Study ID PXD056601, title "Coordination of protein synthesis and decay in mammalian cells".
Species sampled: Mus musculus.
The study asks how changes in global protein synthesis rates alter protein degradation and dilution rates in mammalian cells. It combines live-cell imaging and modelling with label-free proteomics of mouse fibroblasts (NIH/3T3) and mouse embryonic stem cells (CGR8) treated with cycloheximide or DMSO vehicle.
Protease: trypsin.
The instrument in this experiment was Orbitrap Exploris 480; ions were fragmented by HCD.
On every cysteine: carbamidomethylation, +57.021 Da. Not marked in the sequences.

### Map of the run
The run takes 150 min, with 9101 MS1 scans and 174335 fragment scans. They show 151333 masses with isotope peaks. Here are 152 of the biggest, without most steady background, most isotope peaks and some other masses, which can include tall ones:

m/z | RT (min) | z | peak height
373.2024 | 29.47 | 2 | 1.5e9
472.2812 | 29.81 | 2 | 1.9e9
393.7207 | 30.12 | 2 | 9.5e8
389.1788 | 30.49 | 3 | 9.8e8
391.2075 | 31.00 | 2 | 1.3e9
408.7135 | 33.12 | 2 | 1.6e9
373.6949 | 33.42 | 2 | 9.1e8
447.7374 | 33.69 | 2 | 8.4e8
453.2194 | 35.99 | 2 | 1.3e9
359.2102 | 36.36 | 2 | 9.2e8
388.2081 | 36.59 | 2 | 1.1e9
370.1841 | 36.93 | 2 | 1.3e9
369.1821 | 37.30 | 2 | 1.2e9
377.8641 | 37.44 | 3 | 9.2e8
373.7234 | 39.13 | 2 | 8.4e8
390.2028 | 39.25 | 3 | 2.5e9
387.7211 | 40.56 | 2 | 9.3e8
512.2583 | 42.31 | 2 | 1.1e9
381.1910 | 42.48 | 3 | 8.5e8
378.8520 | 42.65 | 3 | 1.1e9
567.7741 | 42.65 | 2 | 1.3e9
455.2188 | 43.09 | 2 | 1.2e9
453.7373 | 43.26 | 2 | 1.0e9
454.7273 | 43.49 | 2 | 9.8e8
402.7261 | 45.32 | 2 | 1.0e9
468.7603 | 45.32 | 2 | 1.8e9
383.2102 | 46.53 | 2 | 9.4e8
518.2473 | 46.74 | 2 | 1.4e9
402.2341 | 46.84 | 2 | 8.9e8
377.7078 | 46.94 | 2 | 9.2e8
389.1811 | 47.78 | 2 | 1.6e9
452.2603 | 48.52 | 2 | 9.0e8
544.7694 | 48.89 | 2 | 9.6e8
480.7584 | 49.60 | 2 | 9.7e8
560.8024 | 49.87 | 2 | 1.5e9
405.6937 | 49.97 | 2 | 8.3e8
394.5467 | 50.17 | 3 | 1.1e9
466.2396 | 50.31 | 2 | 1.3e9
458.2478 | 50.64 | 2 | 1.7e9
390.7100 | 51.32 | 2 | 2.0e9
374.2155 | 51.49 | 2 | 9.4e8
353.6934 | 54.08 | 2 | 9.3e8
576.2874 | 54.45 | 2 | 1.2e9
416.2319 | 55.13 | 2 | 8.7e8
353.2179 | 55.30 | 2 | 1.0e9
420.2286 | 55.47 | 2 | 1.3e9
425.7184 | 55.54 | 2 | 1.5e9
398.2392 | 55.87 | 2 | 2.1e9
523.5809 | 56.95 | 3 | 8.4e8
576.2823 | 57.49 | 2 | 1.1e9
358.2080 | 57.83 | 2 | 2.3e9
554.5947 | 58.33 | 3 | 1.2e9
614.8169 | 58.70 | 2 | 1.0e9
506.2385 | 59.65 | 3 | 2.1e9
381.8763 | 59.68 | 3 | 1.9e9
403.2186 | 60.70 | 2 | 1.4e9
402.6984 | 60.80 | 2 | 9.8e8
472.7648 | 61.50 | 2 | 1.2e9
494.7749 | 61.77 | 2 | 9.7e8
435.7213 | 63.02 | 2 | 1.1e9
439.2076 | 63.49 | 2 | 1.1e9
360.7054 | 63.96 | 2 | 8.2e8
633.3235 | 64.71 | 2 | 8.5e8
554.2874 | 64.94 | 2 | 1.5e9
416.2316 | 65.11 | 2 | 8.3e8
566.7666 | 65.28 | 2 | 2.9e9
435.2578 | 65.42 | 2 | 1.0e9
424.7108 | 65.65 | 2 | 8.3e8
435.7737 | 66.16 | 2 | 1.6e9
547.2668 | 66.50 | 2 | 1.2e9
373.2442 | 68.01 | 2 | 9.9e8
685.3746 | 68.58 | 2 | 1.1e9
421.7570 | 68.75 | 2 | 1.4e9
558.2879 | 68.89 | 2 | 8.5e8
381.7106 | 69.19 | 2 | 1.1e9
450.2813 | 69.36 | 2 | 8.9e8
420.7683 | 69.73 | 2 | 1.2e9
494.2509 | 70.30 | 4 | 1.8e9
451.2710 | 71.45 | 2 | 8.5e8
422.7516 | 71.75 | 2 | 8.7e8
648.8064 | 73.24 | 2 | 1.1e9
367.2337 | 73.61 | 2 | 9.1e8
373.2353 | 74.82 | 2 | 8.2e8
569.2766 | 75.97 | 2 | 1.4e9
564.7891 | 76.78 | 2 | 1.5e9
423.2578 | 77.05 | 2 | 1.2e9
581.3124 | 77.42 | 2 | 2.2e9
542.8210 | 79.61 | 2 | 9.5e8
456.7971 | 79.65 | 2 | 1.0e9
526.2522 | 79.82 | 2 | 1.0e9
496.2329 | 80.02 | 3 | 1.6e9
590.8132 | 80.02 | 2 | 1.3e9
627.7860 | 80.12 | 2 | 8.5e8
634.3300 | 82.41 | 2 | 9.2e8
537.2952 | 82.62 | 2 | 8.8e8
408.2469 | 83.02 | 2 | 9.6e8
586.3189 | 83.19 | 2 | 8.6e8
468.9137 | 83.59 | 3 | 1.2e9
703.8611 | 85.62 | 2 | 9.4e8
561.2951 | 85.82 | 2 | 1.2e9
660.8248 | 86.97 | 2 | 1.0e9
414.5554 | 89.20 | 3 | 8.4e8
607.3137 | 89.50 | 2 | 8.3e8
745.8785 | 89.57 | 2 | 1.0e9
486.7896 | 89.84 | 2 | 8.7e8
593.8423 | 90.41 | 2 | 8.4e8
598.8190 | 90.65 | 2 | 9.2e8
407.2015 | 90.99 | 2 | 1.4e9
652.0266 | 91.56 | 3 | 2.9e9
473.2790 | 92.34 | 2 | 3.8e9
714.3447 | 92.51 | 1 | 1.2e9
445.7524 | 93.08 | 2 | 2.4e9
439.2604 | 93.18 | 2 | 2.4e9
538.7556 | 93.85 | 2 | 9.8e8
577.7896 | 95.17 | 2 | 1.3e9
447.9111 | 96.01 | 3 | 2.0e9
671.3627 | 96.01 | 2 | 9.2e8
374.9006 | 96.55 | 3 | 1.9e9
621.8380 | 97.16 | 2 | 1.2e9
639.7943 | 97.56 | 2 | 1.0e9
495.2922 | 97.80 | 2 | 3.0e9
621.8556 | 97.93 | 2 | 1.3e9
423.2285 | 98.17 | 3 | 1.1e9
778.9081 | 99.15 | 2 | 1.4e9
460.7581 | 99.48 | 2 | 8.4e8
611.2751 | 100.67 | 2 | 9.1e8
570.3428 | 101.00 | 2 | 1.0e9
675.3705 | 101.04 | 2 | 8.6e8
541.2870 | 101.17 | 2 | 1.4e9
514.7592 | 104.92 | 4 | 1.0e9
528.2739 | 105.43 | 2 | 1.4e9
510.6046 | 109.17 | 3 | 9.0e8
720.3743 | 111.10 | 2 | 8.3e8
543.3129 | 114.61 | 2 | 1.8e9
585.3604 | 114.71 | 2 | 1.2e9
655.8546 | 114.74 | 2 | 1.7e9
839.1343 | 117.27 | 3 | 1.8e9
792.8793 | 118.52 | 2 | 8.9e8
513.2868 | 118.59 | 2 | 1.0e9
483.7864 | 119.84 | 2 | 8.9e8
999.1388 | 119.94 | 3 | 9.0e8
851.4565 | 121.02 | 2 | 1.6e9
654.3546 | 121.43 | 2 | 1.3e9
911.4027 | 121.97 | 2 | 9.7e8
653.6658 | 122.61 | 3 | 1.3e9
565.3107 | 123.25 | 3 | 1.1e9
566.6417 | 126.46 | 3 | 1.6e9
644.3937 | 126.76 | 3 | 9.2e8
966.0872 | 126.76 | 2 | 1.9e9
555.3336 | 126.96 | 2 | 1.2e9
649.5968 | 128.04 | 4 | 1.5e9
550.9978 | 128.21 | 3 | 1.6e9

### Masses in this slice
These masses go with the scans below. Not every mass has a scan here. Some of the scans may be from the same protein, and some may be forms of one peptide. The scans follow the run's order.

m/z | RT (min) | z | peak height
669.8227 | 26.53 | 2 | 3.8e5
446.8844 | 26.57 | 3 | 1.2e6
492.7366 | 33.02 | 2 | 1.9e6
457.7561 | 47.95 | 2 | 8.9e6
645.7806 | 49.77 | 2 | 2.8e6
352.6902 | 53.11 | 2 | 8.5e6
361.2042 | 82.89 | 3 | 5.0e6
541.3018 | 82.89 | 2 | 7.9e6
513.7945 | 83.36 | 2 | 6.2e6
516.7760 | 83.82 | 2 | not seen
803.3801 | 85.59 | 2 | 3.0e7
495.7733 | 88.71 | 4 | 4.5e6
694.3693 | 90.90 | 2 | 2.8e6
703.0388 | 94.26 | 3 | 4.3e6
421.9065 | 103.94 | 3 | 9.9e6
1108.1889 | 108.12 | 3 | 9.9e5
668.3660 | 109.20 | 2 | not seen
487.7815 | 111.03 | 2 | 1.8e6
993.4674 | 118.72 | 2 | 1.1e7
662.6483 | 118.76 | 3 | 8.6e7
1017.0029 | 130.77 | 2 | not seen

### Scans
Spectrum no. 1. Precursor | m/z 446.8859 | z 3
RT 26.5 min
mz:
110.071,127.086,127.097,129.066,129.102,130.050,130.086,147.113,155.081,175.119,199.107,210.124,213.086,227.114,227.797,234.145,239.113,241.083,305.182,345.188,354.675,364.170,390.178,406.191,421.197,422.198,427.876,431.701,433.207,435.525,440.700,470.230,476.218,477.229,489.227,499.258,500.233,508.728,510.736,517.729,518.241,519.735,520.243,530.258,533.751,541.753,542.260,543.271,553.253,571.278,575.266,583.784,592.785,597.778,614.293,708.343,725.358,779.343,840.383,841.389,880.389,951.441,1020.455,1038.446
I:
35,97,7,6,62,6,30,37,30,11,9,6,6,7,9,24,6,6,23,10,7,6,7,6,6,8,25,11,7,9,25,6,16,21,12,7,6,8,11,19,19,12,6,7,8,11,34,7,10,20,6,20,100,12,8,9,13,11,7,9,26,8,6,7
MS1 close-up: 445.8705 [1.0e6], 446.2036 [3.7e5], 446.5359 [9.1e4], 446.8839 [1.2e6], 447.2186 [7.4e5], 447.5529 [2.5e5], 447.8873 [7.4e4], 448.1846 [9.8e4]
Call: GPTSRPEHGDASK
Confidence: 99%
Other contenders: none close
Source protein: HCLS1-binding protein 3 (Hs1bp3, Q3TC93)
Annotation:
110.071 → imm. H
127.086 → a2
129.102 → y1-H2O
130.086 → y1-NH3
147.113 → y1
155.081 → b2
199.107 → int(PT)
234.145 → y2
305.182 → y3
345.188 → int(TSR)
427.876 → y12+++
477.229 → y5
499.258 → b5
508.728 → b10-H2O++
517.729 → b10++
533.751 → y10-NH3++
542.260 → y10++
553.253 → b11++
583.784 → y11-H2O++
592.785 → y11++
614.293 → y6
725.358 → b7
840.383 → y8

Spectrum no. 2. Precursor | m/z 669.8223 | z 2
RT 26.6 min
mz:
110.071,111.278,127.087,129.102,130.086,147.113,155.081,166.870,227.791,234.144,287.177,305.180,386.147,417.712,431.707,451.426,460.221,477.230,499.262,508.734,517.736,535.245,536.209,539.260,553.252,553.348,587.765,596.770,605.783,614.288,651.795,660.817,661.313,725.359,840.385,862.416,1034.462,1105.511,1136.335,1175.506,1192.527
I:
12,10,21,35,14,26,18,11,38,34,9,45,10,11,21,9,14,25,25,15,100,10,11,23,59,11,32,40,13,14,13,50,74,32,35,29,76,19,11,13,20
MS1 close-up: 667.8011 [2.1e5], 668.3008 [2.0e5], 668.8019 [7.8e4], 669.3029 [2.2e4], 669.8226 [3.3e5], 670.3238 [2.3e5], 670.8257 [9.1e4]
The same neutral mass as scan 1, at another charge and at about the same time. The peaks in common include scan 1's b10++, b11++, y1, y2, y3, y5, y6 and y8.
Call: GPTSRPEHGDASK
Confidence: 99%
Other contenders: none close
Source protein: HCLS1-binding protein 3 (Hs1bp3, Q3TC93)
Annotation:
110.071 → imm. H
127.087 → a2
129.102 → y1-H2O
130.086 → y1-NH3
147.113 → y1
155.081 → b2
234.144 → y2
305.180 → y3
431.707 → b8++
460.221 → b9++
477.230 → y5
499.262 → b5
508.734 → b10-H2O++
517.736 → b10++
536.209 → int(PEHGD)
553.252 → b11++
587.765 → b12-H2O++
596.770 → b12++
614.288 → y6
660.817 → p-H2O++
661.313 → p-NH3++
725.359 → b7
840.385 → y8
862.416 → b8
1034.462 → b10
1175.506 → b12-NH3
1192.527 → b12

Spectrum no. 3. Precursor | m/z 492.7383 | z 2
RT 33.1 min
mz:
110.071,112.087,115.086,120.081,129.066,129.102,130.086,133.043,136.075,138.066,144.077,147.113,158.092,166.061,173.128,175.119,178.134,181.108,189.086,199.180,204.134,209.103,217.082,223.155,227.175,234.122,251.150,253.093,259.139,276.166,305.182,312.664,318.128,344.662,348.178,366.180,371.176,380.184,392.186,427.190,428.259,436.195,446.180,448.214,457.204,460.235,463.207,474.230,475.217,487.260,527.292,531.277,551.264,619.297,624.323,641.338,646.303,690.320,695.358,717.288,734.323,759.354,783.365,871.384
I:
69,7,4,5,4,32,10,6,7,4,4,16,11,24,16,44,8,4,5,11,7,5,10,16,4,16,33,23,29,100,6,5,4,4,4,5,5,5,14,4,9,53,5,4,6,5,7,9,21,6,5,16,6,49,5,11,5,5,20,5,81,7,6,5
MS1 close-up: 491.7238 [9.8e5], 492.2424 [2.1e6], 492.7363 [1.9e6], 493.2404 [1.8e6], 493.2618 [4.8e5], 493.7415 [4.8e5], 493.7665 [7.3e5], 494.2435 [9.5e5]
Call: LHDGVCQR
Confidence: 99%
Other contenders: none close
Source protein: Uncharacterized protein C9orf85 homolog (Q9CQ90)
Annotation:
110.071 → imm. H
112.087 → imm. R-NH3
133.043 → imm. C(cam)
158.092 → y1-NH3
175.119 → y1
223.155 → a2
251.150 → b2
253.093 → int(HD)
366.180 → b3
427.190 → y7-H2O++
436.195 → y7++
446.180 → y3-NH3
463.207 → y3
619.297 → y5
734.323 → y6
871.384 → y7

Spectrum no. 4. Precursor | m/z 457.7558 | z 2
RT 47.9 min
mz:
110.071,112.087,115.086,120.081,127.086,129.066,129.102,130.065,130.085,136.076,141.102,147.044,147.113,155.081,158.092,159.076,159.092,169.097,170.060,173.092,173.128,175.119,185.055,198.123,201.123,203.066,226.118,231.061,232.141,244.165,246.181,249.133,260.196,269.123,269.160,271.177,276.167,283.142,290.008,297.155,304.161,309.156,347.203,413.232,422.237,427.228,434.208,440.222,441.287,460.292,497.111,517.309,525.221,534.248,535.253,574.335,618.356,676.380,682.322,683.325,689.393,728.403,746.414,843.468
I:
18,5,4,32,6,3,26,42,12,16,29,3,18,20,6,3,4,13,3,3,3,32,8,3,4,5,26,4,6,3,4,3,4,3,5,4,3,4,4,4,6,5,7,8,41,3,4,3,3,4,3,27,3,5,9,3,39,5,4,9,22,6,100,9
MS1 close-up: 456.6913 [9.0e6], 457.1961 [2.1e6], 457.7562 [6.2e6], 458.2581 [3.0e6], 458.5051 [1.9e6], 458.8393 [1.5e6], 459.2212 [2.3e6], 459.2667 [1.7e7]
Call: APGATGLATR
Confidence: 99%
Other contenders: none close
Source protein: HCLS1-binding protein 3 (Hs1bp3, Q3TC93)
Annotation:
112.087 → imm. R-NH3
127.086 → int(PG-CO)
129.066 → int(GA)
141.102 → a2
155.081 → int(PG)
158.092 → y1-NH3
159.076 → int(TG)
169.097 → b2
173.092 → int(AT)
175.119 → y1
198.123 → a3
226.118 → b3
269.160 → a4
276.167 → y2
297.155 → b4
347.203 → y3
413.232 → y9-H2O++
422.237 → y9++
460.292 → y4
517.309 → y5
618.356 → y6
689.393 → y7
728.403 → y8-H2O
746.414 → y8
843.468 → y9

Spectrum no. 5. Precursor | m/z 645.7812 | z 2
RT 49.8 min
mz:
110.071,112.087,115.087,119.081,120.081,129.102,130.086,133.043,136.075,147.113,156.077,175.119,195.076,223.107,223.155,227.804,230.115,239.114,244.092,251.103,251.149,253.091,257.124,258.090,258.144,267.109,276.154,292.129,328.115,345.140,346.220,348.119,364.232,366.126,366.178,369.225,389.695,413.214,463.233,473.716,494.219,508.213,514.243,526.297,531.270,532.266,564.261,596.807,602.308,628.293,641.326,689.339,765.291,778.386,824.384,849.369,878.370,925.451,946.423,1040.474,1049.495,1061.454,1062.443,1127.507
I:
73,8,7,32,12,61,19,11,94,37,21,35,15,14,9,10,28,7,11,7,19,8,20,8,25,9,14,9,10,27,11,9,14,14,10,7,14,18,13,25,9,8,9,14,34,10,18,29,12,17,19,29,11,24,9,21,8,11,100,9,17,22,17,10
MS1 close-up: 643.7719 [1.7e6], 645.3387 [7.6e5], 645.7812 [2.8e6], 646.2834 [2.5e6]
Call: TQDPCSAPQMR
Confidence: 99%
Other contenders: none close
Source protein: Utrophin (Utrn, E9Q6R7)
Annotation:
112.087 → imm. R-NH3
133.043 → imm. C(cam)
175.119 → y1
230.115 → b2
328.115 → b3-NH3
345.140 → b3
473.716 → y8++
514.243 → y4-NH3
531.270 → y4
602.308 → y5
689.339 → y6
849.369 → y7
946.423 → y8
1061.454 → y9

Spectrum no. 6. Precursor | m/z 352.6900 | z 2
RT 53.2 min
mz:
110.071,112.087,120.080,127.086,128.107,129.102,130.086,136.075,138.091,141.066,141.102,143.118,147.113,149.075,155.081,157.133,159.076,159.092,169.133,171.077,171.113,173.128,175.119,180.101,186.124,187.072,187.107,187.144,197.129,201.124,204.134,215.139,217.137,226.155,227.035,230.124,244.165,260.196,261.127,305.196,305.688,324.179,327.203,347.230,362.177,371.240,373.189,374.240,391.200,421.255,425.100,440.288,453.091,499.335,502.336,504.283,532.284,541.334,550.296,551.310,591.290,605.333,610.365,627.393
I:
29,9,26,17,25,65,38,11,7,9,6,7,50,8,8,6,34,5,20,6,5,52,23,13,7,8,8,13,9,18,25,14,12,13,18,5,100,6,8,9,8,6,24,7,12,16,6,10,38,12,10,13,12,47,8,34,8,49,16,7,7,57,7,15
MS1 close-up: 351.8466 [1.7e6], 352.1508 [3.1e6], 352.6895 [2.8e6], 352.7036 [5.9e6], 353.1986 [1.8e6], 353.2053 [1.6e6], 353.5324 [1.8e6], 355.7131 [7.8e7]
Call: none found

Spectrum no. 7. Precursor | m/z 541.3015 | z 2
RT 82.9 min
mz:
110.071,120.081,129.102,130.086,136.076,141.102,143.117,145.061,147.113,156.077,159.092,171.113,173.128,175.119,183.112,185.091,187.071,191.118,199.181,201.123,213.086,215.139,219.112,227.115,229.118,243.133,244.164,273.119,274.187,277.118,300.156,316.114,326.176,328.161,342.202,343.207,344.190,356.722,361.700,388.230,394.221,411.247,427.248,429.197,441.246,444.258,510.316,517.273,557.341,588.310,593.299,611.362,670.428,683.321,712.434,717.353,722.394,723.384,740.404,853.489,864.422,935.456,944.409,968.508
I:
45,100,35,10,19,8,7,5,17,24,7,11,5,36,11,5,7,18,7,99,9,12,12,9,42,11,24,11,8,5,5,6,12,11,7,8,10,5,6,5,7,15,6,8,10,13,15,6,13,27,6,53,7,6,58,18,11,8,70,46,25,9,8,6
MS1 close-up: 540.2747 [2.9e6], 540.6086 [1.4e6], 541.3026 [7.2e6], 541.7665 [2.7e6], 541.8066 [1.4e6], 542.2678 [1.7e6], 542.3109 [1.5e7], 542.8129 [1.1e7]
Call: DLLETVHVR
Confidence: 99%
Other contenders: none close
Source protein: Utrophin (Utrn, E9Q6R7)
Annotation:
110.071 → imm. H
175.119 → y1
201.123 → a2
215.139 → int(LE-CO)
229.118 → b2
243.133 → int(LE)
274.187 → y2
342.202 → b3
361.700 → y6-H2O++
394.221 → y3-NH3
411.247 → y3
427.248 → y7++
510.316 → y4
611.362 → y5
722.394 → y6-H2O
723.384 → y6-NH3
740.404 → y6
853.489 → y7

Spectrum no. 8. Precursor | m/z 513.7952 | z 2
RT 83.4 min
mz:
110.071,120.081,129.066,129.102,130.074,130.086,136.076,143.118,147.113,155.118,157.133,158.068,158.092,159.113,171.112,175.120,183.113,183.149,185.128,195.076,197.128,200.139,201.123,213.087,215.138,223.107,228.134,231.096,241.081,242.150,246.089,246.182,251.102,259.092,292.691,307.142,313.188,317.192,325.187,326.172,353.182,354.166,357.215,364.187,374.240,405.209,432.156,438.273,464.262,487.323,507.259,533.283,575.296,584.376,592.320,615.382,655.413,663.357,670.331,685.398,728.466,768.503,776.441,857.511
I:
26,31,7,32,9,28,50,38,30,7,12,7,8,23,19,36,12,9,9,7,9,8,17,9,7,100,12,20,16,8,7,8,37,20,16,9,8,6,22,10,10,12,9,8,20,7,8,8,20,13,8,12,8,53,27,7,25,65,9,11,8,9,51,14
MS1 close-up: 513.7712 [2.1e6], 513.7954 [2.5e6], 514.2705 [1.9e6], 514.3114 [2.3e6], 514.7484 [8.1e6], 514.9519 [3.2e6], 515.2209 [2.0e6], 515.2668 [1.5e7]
Call: EEIAPINLK
Confidence: 99%
Other contenders: none close
Source protein: Utrophin (Utrn, E9Q6R7)
Annotation:
129.102 → y1-H2O
130.086 → y1-NH3
147.113 → y1
231.096 → a2
241.081 → b2-H2O
259.092 → b2
292.691 → y5++
325.187 → int(PIN)
354.166 → b3-H2O
357.215 → y3-NH3
374.240 → y3
438.273 → int(PINL)
487.323 → y4
584.376 → y5
655.413 → y6
768.503 → y7

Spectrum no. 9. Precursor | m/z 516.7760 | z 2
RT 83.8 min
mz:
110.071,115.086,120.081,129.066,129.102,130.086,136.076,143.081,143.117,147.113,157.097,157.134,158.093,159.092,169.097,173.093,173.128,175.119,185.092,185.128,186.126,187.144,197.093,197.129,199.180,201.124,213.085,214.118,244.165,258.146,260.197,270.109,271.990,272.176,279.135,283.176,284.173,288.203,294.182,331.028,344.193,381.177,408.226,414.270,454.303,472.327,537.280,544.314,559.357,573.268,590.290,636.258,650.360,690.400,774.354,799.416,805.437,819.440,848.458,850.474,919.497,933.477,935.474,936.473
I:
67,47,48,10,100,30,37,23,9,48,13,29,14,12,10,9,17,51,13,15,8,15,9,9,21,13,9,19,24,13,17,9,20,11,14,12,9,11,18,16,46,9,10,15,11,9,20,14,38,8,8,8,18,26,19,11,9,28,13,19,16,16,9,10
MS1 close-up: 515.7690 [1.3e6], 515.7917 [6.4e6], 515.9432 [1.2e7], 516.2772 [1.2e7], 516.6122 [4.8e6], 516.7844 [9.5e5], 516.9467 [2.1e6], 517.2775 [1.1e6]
Call: VNEMSAILR
Confidence: 99%
Other contenders: none close
Source protein: BLOC-1-related complex subunit 5 (Borcs5, Q9D920)
Annotation:
158.093 → y1-NH3
175.119 → y1
186.126 → a2
197.093 → b2-NH3
214.118 → b2
288.203 → y2
472.327 → y4
559.357 → y5
690.400 → y6
819.440 → y7
933.477 → y8

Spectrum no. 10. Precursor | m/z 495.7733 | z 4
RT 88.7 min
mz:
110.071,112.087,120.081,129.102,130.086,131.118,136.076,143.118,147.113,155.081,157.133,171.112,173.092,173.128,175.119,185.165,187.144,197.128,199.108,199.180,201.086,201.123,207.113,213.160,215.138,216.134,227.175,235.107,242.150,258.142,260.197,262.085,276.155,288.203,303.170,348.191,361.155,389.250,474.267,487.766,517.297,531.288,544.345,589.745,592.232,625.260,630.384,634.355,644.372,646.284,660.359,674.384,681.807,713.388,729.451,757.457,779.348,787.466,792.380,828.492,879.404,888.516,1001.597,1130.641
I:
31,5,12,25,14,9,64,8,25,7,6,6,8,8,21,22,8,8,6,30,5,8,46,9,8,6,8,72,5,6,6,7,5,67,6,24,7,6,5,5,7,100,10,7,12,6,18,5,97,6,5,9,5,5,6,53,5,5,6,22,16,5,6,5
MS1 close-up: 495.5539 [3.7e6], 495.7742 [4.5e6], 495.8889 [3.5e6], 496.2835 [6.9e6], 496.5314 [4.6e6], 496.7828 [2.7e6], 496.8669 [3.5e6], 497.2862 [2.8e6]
Call: IQAEISAHELTLEELRK
Confidence: 90%
Other contenders: none close
Source protein: Utrophin (Utrn, E9Q6R7)
Annotation:
110.071 → imm. H
112.087 → imm. R-NH3
129.102 → y1-H2O
130.086 → y1-NH3
147.113 → y1
242.150 → b2
634.355 → y10++
674.384 → y5
713.388 → b7
787.466 → y6
888.516 → y7
1001.597 → y8
1130.641 → y9

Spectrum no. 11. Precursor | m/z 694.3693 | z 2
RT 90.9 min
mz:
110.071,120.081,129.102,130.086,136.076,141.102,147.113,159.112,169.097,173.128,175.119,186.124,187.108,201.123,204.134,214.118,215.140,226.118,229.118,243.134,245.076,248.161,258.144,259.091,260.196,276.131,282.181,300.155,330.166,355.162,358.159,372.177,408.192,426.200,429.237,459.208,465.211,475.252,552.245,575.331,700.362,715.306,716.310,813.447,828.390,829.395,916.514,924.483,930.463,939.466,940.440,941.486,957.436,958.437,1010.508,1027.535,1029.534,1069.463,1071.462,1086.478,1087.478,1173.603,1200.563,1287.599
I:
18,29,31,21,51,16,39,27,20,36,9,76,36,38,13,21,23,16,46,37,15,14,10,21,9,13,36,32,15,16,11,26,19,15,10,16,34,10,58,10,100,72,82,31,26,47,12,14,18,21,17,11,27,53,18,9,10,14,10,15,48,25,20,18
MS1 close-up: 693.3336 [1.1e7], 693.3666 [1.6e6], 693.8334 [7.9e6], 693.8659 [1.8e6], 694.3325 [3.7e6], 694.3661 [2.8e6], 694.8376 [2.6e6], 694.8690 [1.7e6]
Call: IDAFQLPQEAQK
Confidence: 90%
Other contenders: none close
Source protein: Utrophin (Utrn, E9Q6R7)
Annotation:
120.081 → imm. F
129.102 → y1-H2O
130.086 → y1-NH3
147.113 → y1
201.123 → a2
229.118 → b2
258.144 → y2-NH3
300.155 → b3
355.162 → int(PQE)
426.200 → int(PQEA)
475.252 → y4
700.362 → y6
813.447 → y7
924.483 → y8-NH3
Probably co-isolated: VSLEEIYSGCTK, charge 2, m/z 693.33; its peaks: b2 187.108, y2 248.161, y3 408.192, b4 429.237, y4 465.211, y5 552.245, y6 715.306, y7 828.390, y8 957.436, y9 1086.478

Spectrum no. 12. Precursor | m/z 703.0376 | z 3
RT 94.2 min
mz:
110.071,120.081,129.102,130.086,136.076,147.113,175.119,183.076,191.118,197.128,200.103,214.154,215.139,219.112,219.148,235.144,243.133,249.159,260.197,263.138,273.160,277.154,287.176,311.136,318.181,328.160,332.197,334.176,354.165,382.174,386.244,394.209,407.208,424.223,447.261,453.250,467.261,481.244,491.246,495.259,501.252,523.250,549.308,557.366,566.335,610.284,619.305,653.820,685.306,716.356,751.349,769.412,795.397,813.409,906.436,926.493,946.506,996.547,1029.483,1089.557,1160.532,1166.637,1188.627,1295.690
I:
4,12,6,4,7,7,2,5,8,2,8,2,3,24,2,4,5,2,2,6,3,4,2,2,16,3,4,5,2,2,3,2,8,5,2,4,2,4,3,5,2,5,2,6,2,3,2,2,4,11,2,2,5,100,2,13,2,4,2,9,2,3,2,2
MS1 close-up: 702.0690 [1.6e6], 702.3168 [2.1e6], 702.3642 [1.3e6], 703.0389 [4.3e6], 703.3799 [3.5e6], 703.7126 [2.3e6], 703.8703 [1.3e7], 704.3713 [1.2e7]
Call: AQQLELEEGLSSHQPSLIK
Confidence: 99%
Other contenders: none close
Source protein: Utrophin (Utrn, E9Q6R7)
Annotation:
110.071 → imm. H
129.102 → y1-H2O
130.086 → y1-NH3
147.113 → y1
183.076 → b2-NH3
200.103 → b2
260.197 → y2
311.136 → b3-NH3
328.160 → b3
424.223 → b4-NH3
557.366 → y5
769.412 → y14++
996.547 → y9
1295.690 → y12
Probably co-isolated: FAVYLPPQAESGK, charge 2, m/z 703.87; its peaks: b2 219.112, b3 318.181, b4 481.244, y5 491.246, y6 619.305, y7 716.356, y8 813.409, y9 926.493, y10 1089.557, y11 1188.627

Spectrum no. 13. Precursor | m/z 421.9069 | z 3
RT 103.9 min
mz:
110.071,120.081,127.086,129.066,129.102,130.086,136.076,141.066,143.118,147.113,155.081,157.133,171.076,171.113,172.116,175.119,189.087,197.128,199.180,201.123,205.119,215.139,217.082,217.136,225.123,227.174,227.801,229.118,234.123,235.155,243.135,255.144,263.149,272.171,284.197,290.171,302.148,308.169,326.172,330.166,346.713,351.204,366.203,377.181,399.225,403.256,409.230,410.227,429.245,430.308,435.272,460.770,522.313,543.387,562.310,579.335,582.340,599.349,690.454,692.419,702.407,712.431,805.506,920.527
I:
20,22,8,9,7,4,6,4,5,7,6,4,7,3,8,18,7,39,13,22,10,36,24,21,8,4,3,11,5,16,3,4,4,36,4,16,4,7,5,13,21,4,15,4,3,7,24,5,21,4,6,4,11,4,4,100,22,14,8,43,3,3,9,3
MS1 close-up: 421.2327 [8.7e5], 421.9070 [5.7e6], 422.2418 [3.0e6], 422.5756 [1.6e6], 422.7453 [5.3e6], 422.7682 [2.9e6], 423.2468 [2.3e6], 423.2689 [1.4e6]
Call: ELTDLLGLHPR
Confidence: 99%
Other contenders: none close
Source protein: Utrophin (Utrn, E9Q6R7)
Annotation:
110.071 → imm. H
143.118 → int(LG-CO)
171.113 → int(LG)
175.119 → y1
189.087 → int(TD-CO)
199.180 → int(LL-CO)
201.123 → int(DL-CO)
205.119 → y3++
215.139 → a2
217.082 → int(TD)
225.123 → b2-H2O
227.174 → int(LL)
229.118 → int(DL)
243.135 → b2
255.144 → y2-NH3
272.171 → y2
284.197 → int(LLG)
290.171 → y5++
308.169 → int(GLH)
326.172 → b3-H2O
330.166 → int(LTD)
346.713 → y6++
399.225 → int(DLLG)
403.256 → y7++
409.230 → y3
460.770 → y8++
522.313 → y4
562.310 → y5-NH3
579.335 → y5
692.419 → y6
805.506 → y7
920.527 → y8

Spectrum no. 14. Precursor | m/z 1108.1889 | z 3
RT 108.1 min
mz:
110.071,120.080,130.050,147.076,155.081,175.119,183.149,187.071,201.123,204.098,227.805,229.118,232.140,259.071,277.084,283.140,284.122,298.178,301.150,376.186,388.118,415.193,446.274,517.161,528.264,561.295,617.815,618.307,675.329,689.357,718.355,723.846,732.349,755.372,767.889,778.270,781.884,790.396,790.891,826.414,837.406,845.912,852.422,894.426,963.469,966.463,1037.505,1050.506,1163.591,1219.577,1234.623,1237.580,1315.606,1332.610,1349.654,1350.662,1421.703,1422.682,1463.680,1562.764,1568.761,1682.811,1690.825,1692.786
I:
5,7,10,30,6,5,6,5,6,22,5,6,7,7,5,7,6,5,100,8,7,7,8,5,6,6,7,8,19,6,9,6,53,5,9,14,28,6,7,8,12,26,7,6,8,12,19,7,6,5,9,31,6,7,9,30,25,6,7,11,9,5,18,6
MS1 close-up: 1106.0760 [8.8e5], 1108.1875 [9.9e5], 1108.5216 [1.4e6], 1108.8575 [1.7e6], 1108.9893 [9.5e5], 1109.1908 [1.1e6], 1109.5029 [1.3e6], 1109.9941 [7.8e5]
Call: DLFLEHAHSLADNVQPISTETTATNSDNPGQ
Confidence: 99%
Other contenders: none close
Source protein: CCAAT/enhancer-binding protein gamma (Cebpg, P53568)
Annotation:
110.071 → imm. H
120.080 → imm. F
130.050 → y1-NH3
147.076 → y1
155.081 → int(PG)
187.071 → y2-NH3
201.123 → a2
204.098 → y2
229.118 → b2
283.140 → y3-H2O
284.122 → y3-NH3
298.178 → int(PIS)
301.150 → y3
376.186 → b3
415.193 → y4
528.264 → int(PISTE)
617.815 → b11++
618.307 → b5
675.329 → b12++
732.349 → b13++
755.372 → b6
781.884 → b14++
826.414 → b7
837.406 → b15-NH3++
845.912 → b15++
963.469 → b8
1050.506 → b9
1163.591 → b10
1234.623 → b11
1349.654 → b12
1463.680 → b13
1562.764 → b14
1690.825 → b15

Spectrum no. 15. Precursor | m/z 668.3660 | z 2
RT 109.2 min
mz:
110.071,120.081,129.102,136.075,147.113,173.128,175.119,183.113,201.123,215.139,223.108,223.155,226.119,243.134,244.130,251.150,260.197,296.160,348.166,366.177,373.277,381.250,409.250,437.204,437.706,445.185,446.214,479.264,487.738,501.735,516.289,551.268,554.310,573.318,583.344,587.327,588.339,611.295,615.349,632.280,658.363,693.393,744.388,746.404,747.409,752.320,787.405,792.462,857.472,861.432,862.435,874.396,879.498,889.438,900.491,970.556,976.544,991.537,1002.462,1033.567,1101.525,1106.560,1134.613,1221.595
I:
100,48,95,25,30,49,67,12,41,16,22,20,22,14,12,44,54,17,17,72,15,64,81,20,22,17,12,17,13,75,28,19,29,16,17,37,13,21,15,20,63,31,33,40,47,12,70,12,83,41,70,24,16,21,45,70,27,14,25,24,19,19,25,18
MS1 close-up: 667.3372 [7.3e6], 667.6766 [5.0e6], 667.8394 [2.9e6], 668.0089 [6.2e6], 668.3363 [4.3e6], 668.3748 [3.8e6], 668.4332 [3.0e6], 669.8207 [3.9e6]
Call: DLHLLEEITPR
Confidence: 99%
Other contenders: none close
Source protein: Utrophin (Utrn, E9Q6R7)
Annotation:
110.071 → imm. H
175.119 → y1
201.123 → a2
348.166 → b3-H2O
366.177 → b3
479.264 → b4
554.310 → y9++
615.349 → y5
744.388 → y6
857.472 → y7
970.556 → y8
Probably co-isolated: LHEDHLEQVLEAAAQAAR, charge 3, m/z 667.68; its peaks: b2 251.150, y5 516.289, y6 587.327, b5 632.280, y7 658.363, y8 787.405, y9 900.491, b8 1002.462, b9 1101.525

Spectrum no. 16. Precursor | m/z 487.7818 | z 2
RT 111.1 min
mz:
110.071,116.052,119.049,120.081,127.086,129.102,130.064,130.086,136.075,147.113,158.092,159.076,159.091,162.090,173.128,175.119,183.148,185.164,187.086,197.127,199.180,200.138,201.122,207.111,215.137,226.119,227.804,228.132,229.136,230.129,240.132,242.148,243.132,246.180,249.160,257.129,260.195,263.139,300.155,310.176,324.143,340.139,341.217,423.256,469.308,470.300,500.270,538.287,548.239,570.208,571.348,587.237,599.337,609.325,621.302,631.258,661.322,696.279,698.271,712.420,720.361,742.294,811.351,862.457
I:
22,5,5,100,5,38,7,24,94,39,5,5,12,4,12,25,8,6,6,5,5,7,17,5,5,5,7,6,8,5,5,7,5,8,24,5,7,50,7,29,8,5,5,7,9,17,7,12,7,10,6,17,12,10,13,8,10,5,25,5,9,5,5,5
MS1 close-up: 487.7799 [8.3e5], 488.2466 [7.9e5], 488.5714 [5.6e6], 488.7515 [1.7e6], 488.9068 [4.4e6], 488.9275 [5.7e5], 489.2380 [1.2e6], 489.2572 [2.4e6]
Call: KEEIVIPF
Confidence: 40%
Other contenders: another sequence or form, 60%
Source protein: Uncharacterized protein C9orf85 homolog (Q9CQ90), if the peptide is right
Annotation:
120.081 → imm. F
240.132 → b2-H2O
263.139 → y2
500.270 → b4
571.348 → a5
599.337 → b5
712.420 → b6

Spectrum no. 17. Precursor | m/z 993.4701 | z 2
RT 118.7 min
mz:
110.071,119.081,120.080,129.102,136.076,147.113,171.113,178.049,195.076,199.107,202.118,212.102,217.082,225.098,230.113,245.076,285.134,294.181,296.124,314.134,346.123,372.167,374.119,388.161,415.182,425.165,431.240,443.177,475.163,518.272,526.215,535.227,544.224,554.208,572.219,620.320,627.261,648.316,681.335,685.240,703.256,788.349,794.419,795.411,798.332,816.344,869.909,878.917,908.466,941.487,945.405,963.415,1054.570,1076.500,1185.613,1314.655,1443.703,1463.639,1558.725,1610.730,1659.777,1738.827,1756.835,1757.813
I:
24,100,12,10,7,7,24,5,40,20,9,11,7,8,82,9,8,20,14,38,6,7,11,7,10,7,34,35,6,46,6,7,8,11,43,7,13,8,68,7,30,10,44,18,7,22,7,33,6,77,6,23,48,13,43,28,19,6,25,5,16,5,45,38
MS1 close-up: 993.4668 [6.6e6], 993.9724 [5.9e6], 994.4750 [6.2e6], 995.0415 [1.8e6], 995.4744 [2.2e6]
Call: TQPTDEEMLFIYSHFK
Confidence: 99%
Other contenders: none close
Source protein: Acyl-CoA-binding protein (Dbi, P31786)
Annotation:
110.071 → imm. H
120.080 → imm. F
129.102 → y1-H2O
136.076 → imm. Y
147.113 → y1
171.113 → int(PT-CO)
199.107 → int(PT)
202.118 → a2
212.102 → b2-H2O
217.082 → int(TD)
225.098 → int(SH)
230.113 → b2
245.076 → int(DE)
285.134 → int(HF)
294.181 → y2
296.124 → int(PTD-H2O)
314.134 → int(PTD)
346.123 → int(TDE)
372.167 → int(SHF)
374.119 → int(DEE)
388.161 → int(YSH)
431.240 → y3
443.177 → int(PTDE)
518.272 → y4
526.215 → b5-NH3
535.227 → int(YSHF)
572.219 → int(PTDEE)
681.335 → y5
703.256 → int(PTDEEM)
794.419 → y6
869.909 → y14-H2O++
878.917 → y14++
941.487 → y7
1054.570 → y8
1185.613 → y9
1314.655 → y10
1443.703 → y11
1558.725 → y12
1659.777 → y13
1738.827 → y14-H2O
1756.835 → y14

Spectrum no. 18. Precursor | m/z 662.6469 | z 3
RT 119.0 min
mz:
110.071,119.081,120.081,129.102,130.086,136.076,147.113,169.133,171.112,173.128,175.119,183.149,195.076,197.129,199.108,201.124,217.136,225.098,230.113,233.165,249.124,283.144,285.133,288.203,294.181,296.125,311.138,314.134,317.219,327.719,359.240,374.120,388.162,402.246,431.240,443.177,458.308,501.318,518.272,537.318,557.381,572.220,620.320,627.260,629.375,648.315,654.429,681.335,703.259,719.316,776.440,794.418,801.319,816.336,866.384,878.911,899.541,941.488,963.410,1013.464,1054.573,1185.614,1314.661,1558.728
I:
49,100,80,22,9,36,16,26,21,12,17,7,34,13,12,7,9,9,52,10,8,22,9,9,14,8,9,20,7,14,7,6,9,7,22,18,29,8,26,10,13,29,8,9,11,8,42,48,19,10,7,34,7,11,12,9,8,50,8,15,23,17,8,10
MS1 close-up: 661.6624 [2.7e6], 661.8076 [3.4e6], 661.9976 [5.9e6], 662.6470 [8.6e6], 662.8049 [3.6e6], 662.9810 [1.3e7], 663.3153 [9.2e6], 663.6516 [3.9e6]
The same neutral mass as scan 17, at another charge and at about the same time. The peaks in common include scan 17's y5, y6, y7, y8, y9, y10, y12 and y14++.
Call: TQPTDEEMLFIYSHFK
Confidence: 99%
Other contenders: none close
Source protein: Acyl-CoA-binding protein (Dbi, P31786)
Annotation:
110.071 → imm. H
120.081 → imm. F
129.102 → y1-H2O
130.086 → y1-NH3
136.076 → imm. Y
147.113 → y1
171.112 → int(PT-CO)
199.108 → int(PT)
225.098 → int(SH)
230.113 → b2
285.133 → int(HF)
294.181 → y2
296.125 → int(PTD-H2O)
314.134 → int(PTD)
374.120 → int(DEE)
388.162 → int(YSH)
431.240 → y3
443.177 → int(PTDE)
518.272 → y4
572.220 → int(PTDEE)
681.335 → y5
703.259 → int(PTDEEM)
794.418 → y6
801.319 → b7
878.911 → y14++
941.488 → y7
1054.573 → y8
1185.614 → y9
1314.661 → y10
1558.728 → y12
Probably co-isolated: LMNDFSSALNNFQVVQR, charge 3, m/z 661.66; its peaks: y1 175.119, y3 402.246, y4 501.318, y5 629.375, y6 776.440

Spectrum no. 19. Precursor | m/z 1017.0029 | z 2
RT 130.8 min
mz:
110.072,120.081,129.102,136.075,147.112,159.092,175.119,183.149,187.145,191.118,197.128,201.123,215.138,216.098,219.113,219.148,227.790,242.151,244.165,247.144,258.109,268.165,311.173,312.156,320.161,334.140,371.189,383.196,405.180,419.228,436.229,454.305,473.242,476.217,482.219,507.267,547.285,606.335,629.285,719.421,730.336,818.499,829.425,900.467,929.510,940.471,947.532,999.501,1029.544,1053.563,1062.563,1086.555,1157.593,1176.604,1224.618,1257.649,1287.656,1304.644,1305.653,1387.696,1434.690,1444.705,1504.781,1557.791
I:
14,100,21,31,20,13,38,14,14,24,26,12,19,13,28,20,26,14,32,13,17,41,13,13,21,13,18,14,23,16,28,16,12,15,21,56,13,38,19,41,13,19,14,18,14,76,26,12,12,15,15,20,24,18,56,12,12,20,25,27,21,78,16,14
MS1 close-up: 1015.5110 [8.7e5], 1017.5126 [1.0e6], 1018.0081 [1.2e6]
Call: AFADALGYGNLPLTFFCR
Confidence: 99%
Other contenders: none close
Source protein: SH3 domain-binding protein 4 (Sh3bp4, Q921I6)
Annotation:
120.081 → imm. F
136.075 → imm. Y
175.119 → y1
191.118 → a2
219.113 → b2
242.151 → int(ALG)
258.109 → int(ADA)
334.140 → int(FAD)
405.180 → b4
476.217 → b5
482.219 → y3
629.285 → y4
730.336 → y5
940.471 → y7
1053.563 → y8
1224.618 → y10
1387.696 → y11
1444.705 → y12
1557.791 → y13

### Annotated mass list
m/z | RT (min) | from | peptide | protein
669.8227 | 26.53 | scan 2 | GPTSRPEHGDASK | Hs1bp3
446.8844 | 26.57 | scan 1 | GPTSRPEHGDASK | Hs1bp3
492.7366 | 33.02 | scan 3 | LHDGVCQR | Uncharacterized protein C9orf85 homolog (Q9CQ90)
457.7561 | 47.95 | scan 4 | APGATGLATR | Hs1bp3
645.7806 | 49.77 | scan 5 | TQDPCSAPQMR | Utrn
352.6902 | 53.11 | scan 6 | not assigned | -
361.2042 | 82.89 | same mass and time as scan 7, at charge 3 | DLLETVHVR | Utrn
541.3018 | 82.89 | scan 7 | DLLETVHVR | Utrn
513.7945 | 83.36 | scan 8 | EEIAPINLK | Utrn
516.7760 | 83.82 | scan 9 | VNEMSAILR | Borcs5
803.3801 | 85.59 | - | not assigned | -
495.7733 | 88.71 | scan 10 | IQAEISAHELTLEELRK | Utrn
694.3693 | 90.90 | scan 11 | IDAFQLPQEAQK | Utrn
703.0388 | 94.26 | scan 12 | AQQLELEEGLSSHQPSLIK | Utrn
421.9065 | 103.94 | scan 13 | ELTDLLGLHPR | Utrn
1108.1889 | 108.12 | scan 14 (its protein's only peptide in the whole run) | DLFLEHAHSLADNVQPISTETTATNSDNPGQ | Cebpg (rests on one peptide)
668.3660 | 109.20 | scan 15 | DLHLLEEITPR | Utrn
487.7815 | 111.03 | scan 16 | KEEIVIPF (only a guess) | Uncharacterized protein C9orf85 homolog (Q9CQ90), if the peptide is right
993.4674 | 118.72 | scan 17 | TQPTDEEMLFIYSHFK | Dbi
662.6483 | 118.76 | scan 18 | TQPTDEEMLFIYSHFK | Dbi
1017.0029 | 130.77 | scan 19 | AFADALGYGNLPLTFFCR | Sh3bp4

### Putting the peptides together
- Scans 1, 2 and 4: 2 peptides of HCLS1-binding protein 3 (Hs1bp3, Q3TC93). These scans cover residues 139-148 and 295-307 of its 395 residues.
- Scans 5, 7, 8, 10, 11, 12, 13 and 15: 8 peptides of Utrophin (Utrn, E9Q6R7). These scans cover residues 651-659, 844-854, 1007-1017, 1368-1396, 2016-2034, 2186-2196 and 2738-2746 of its 3430 residues.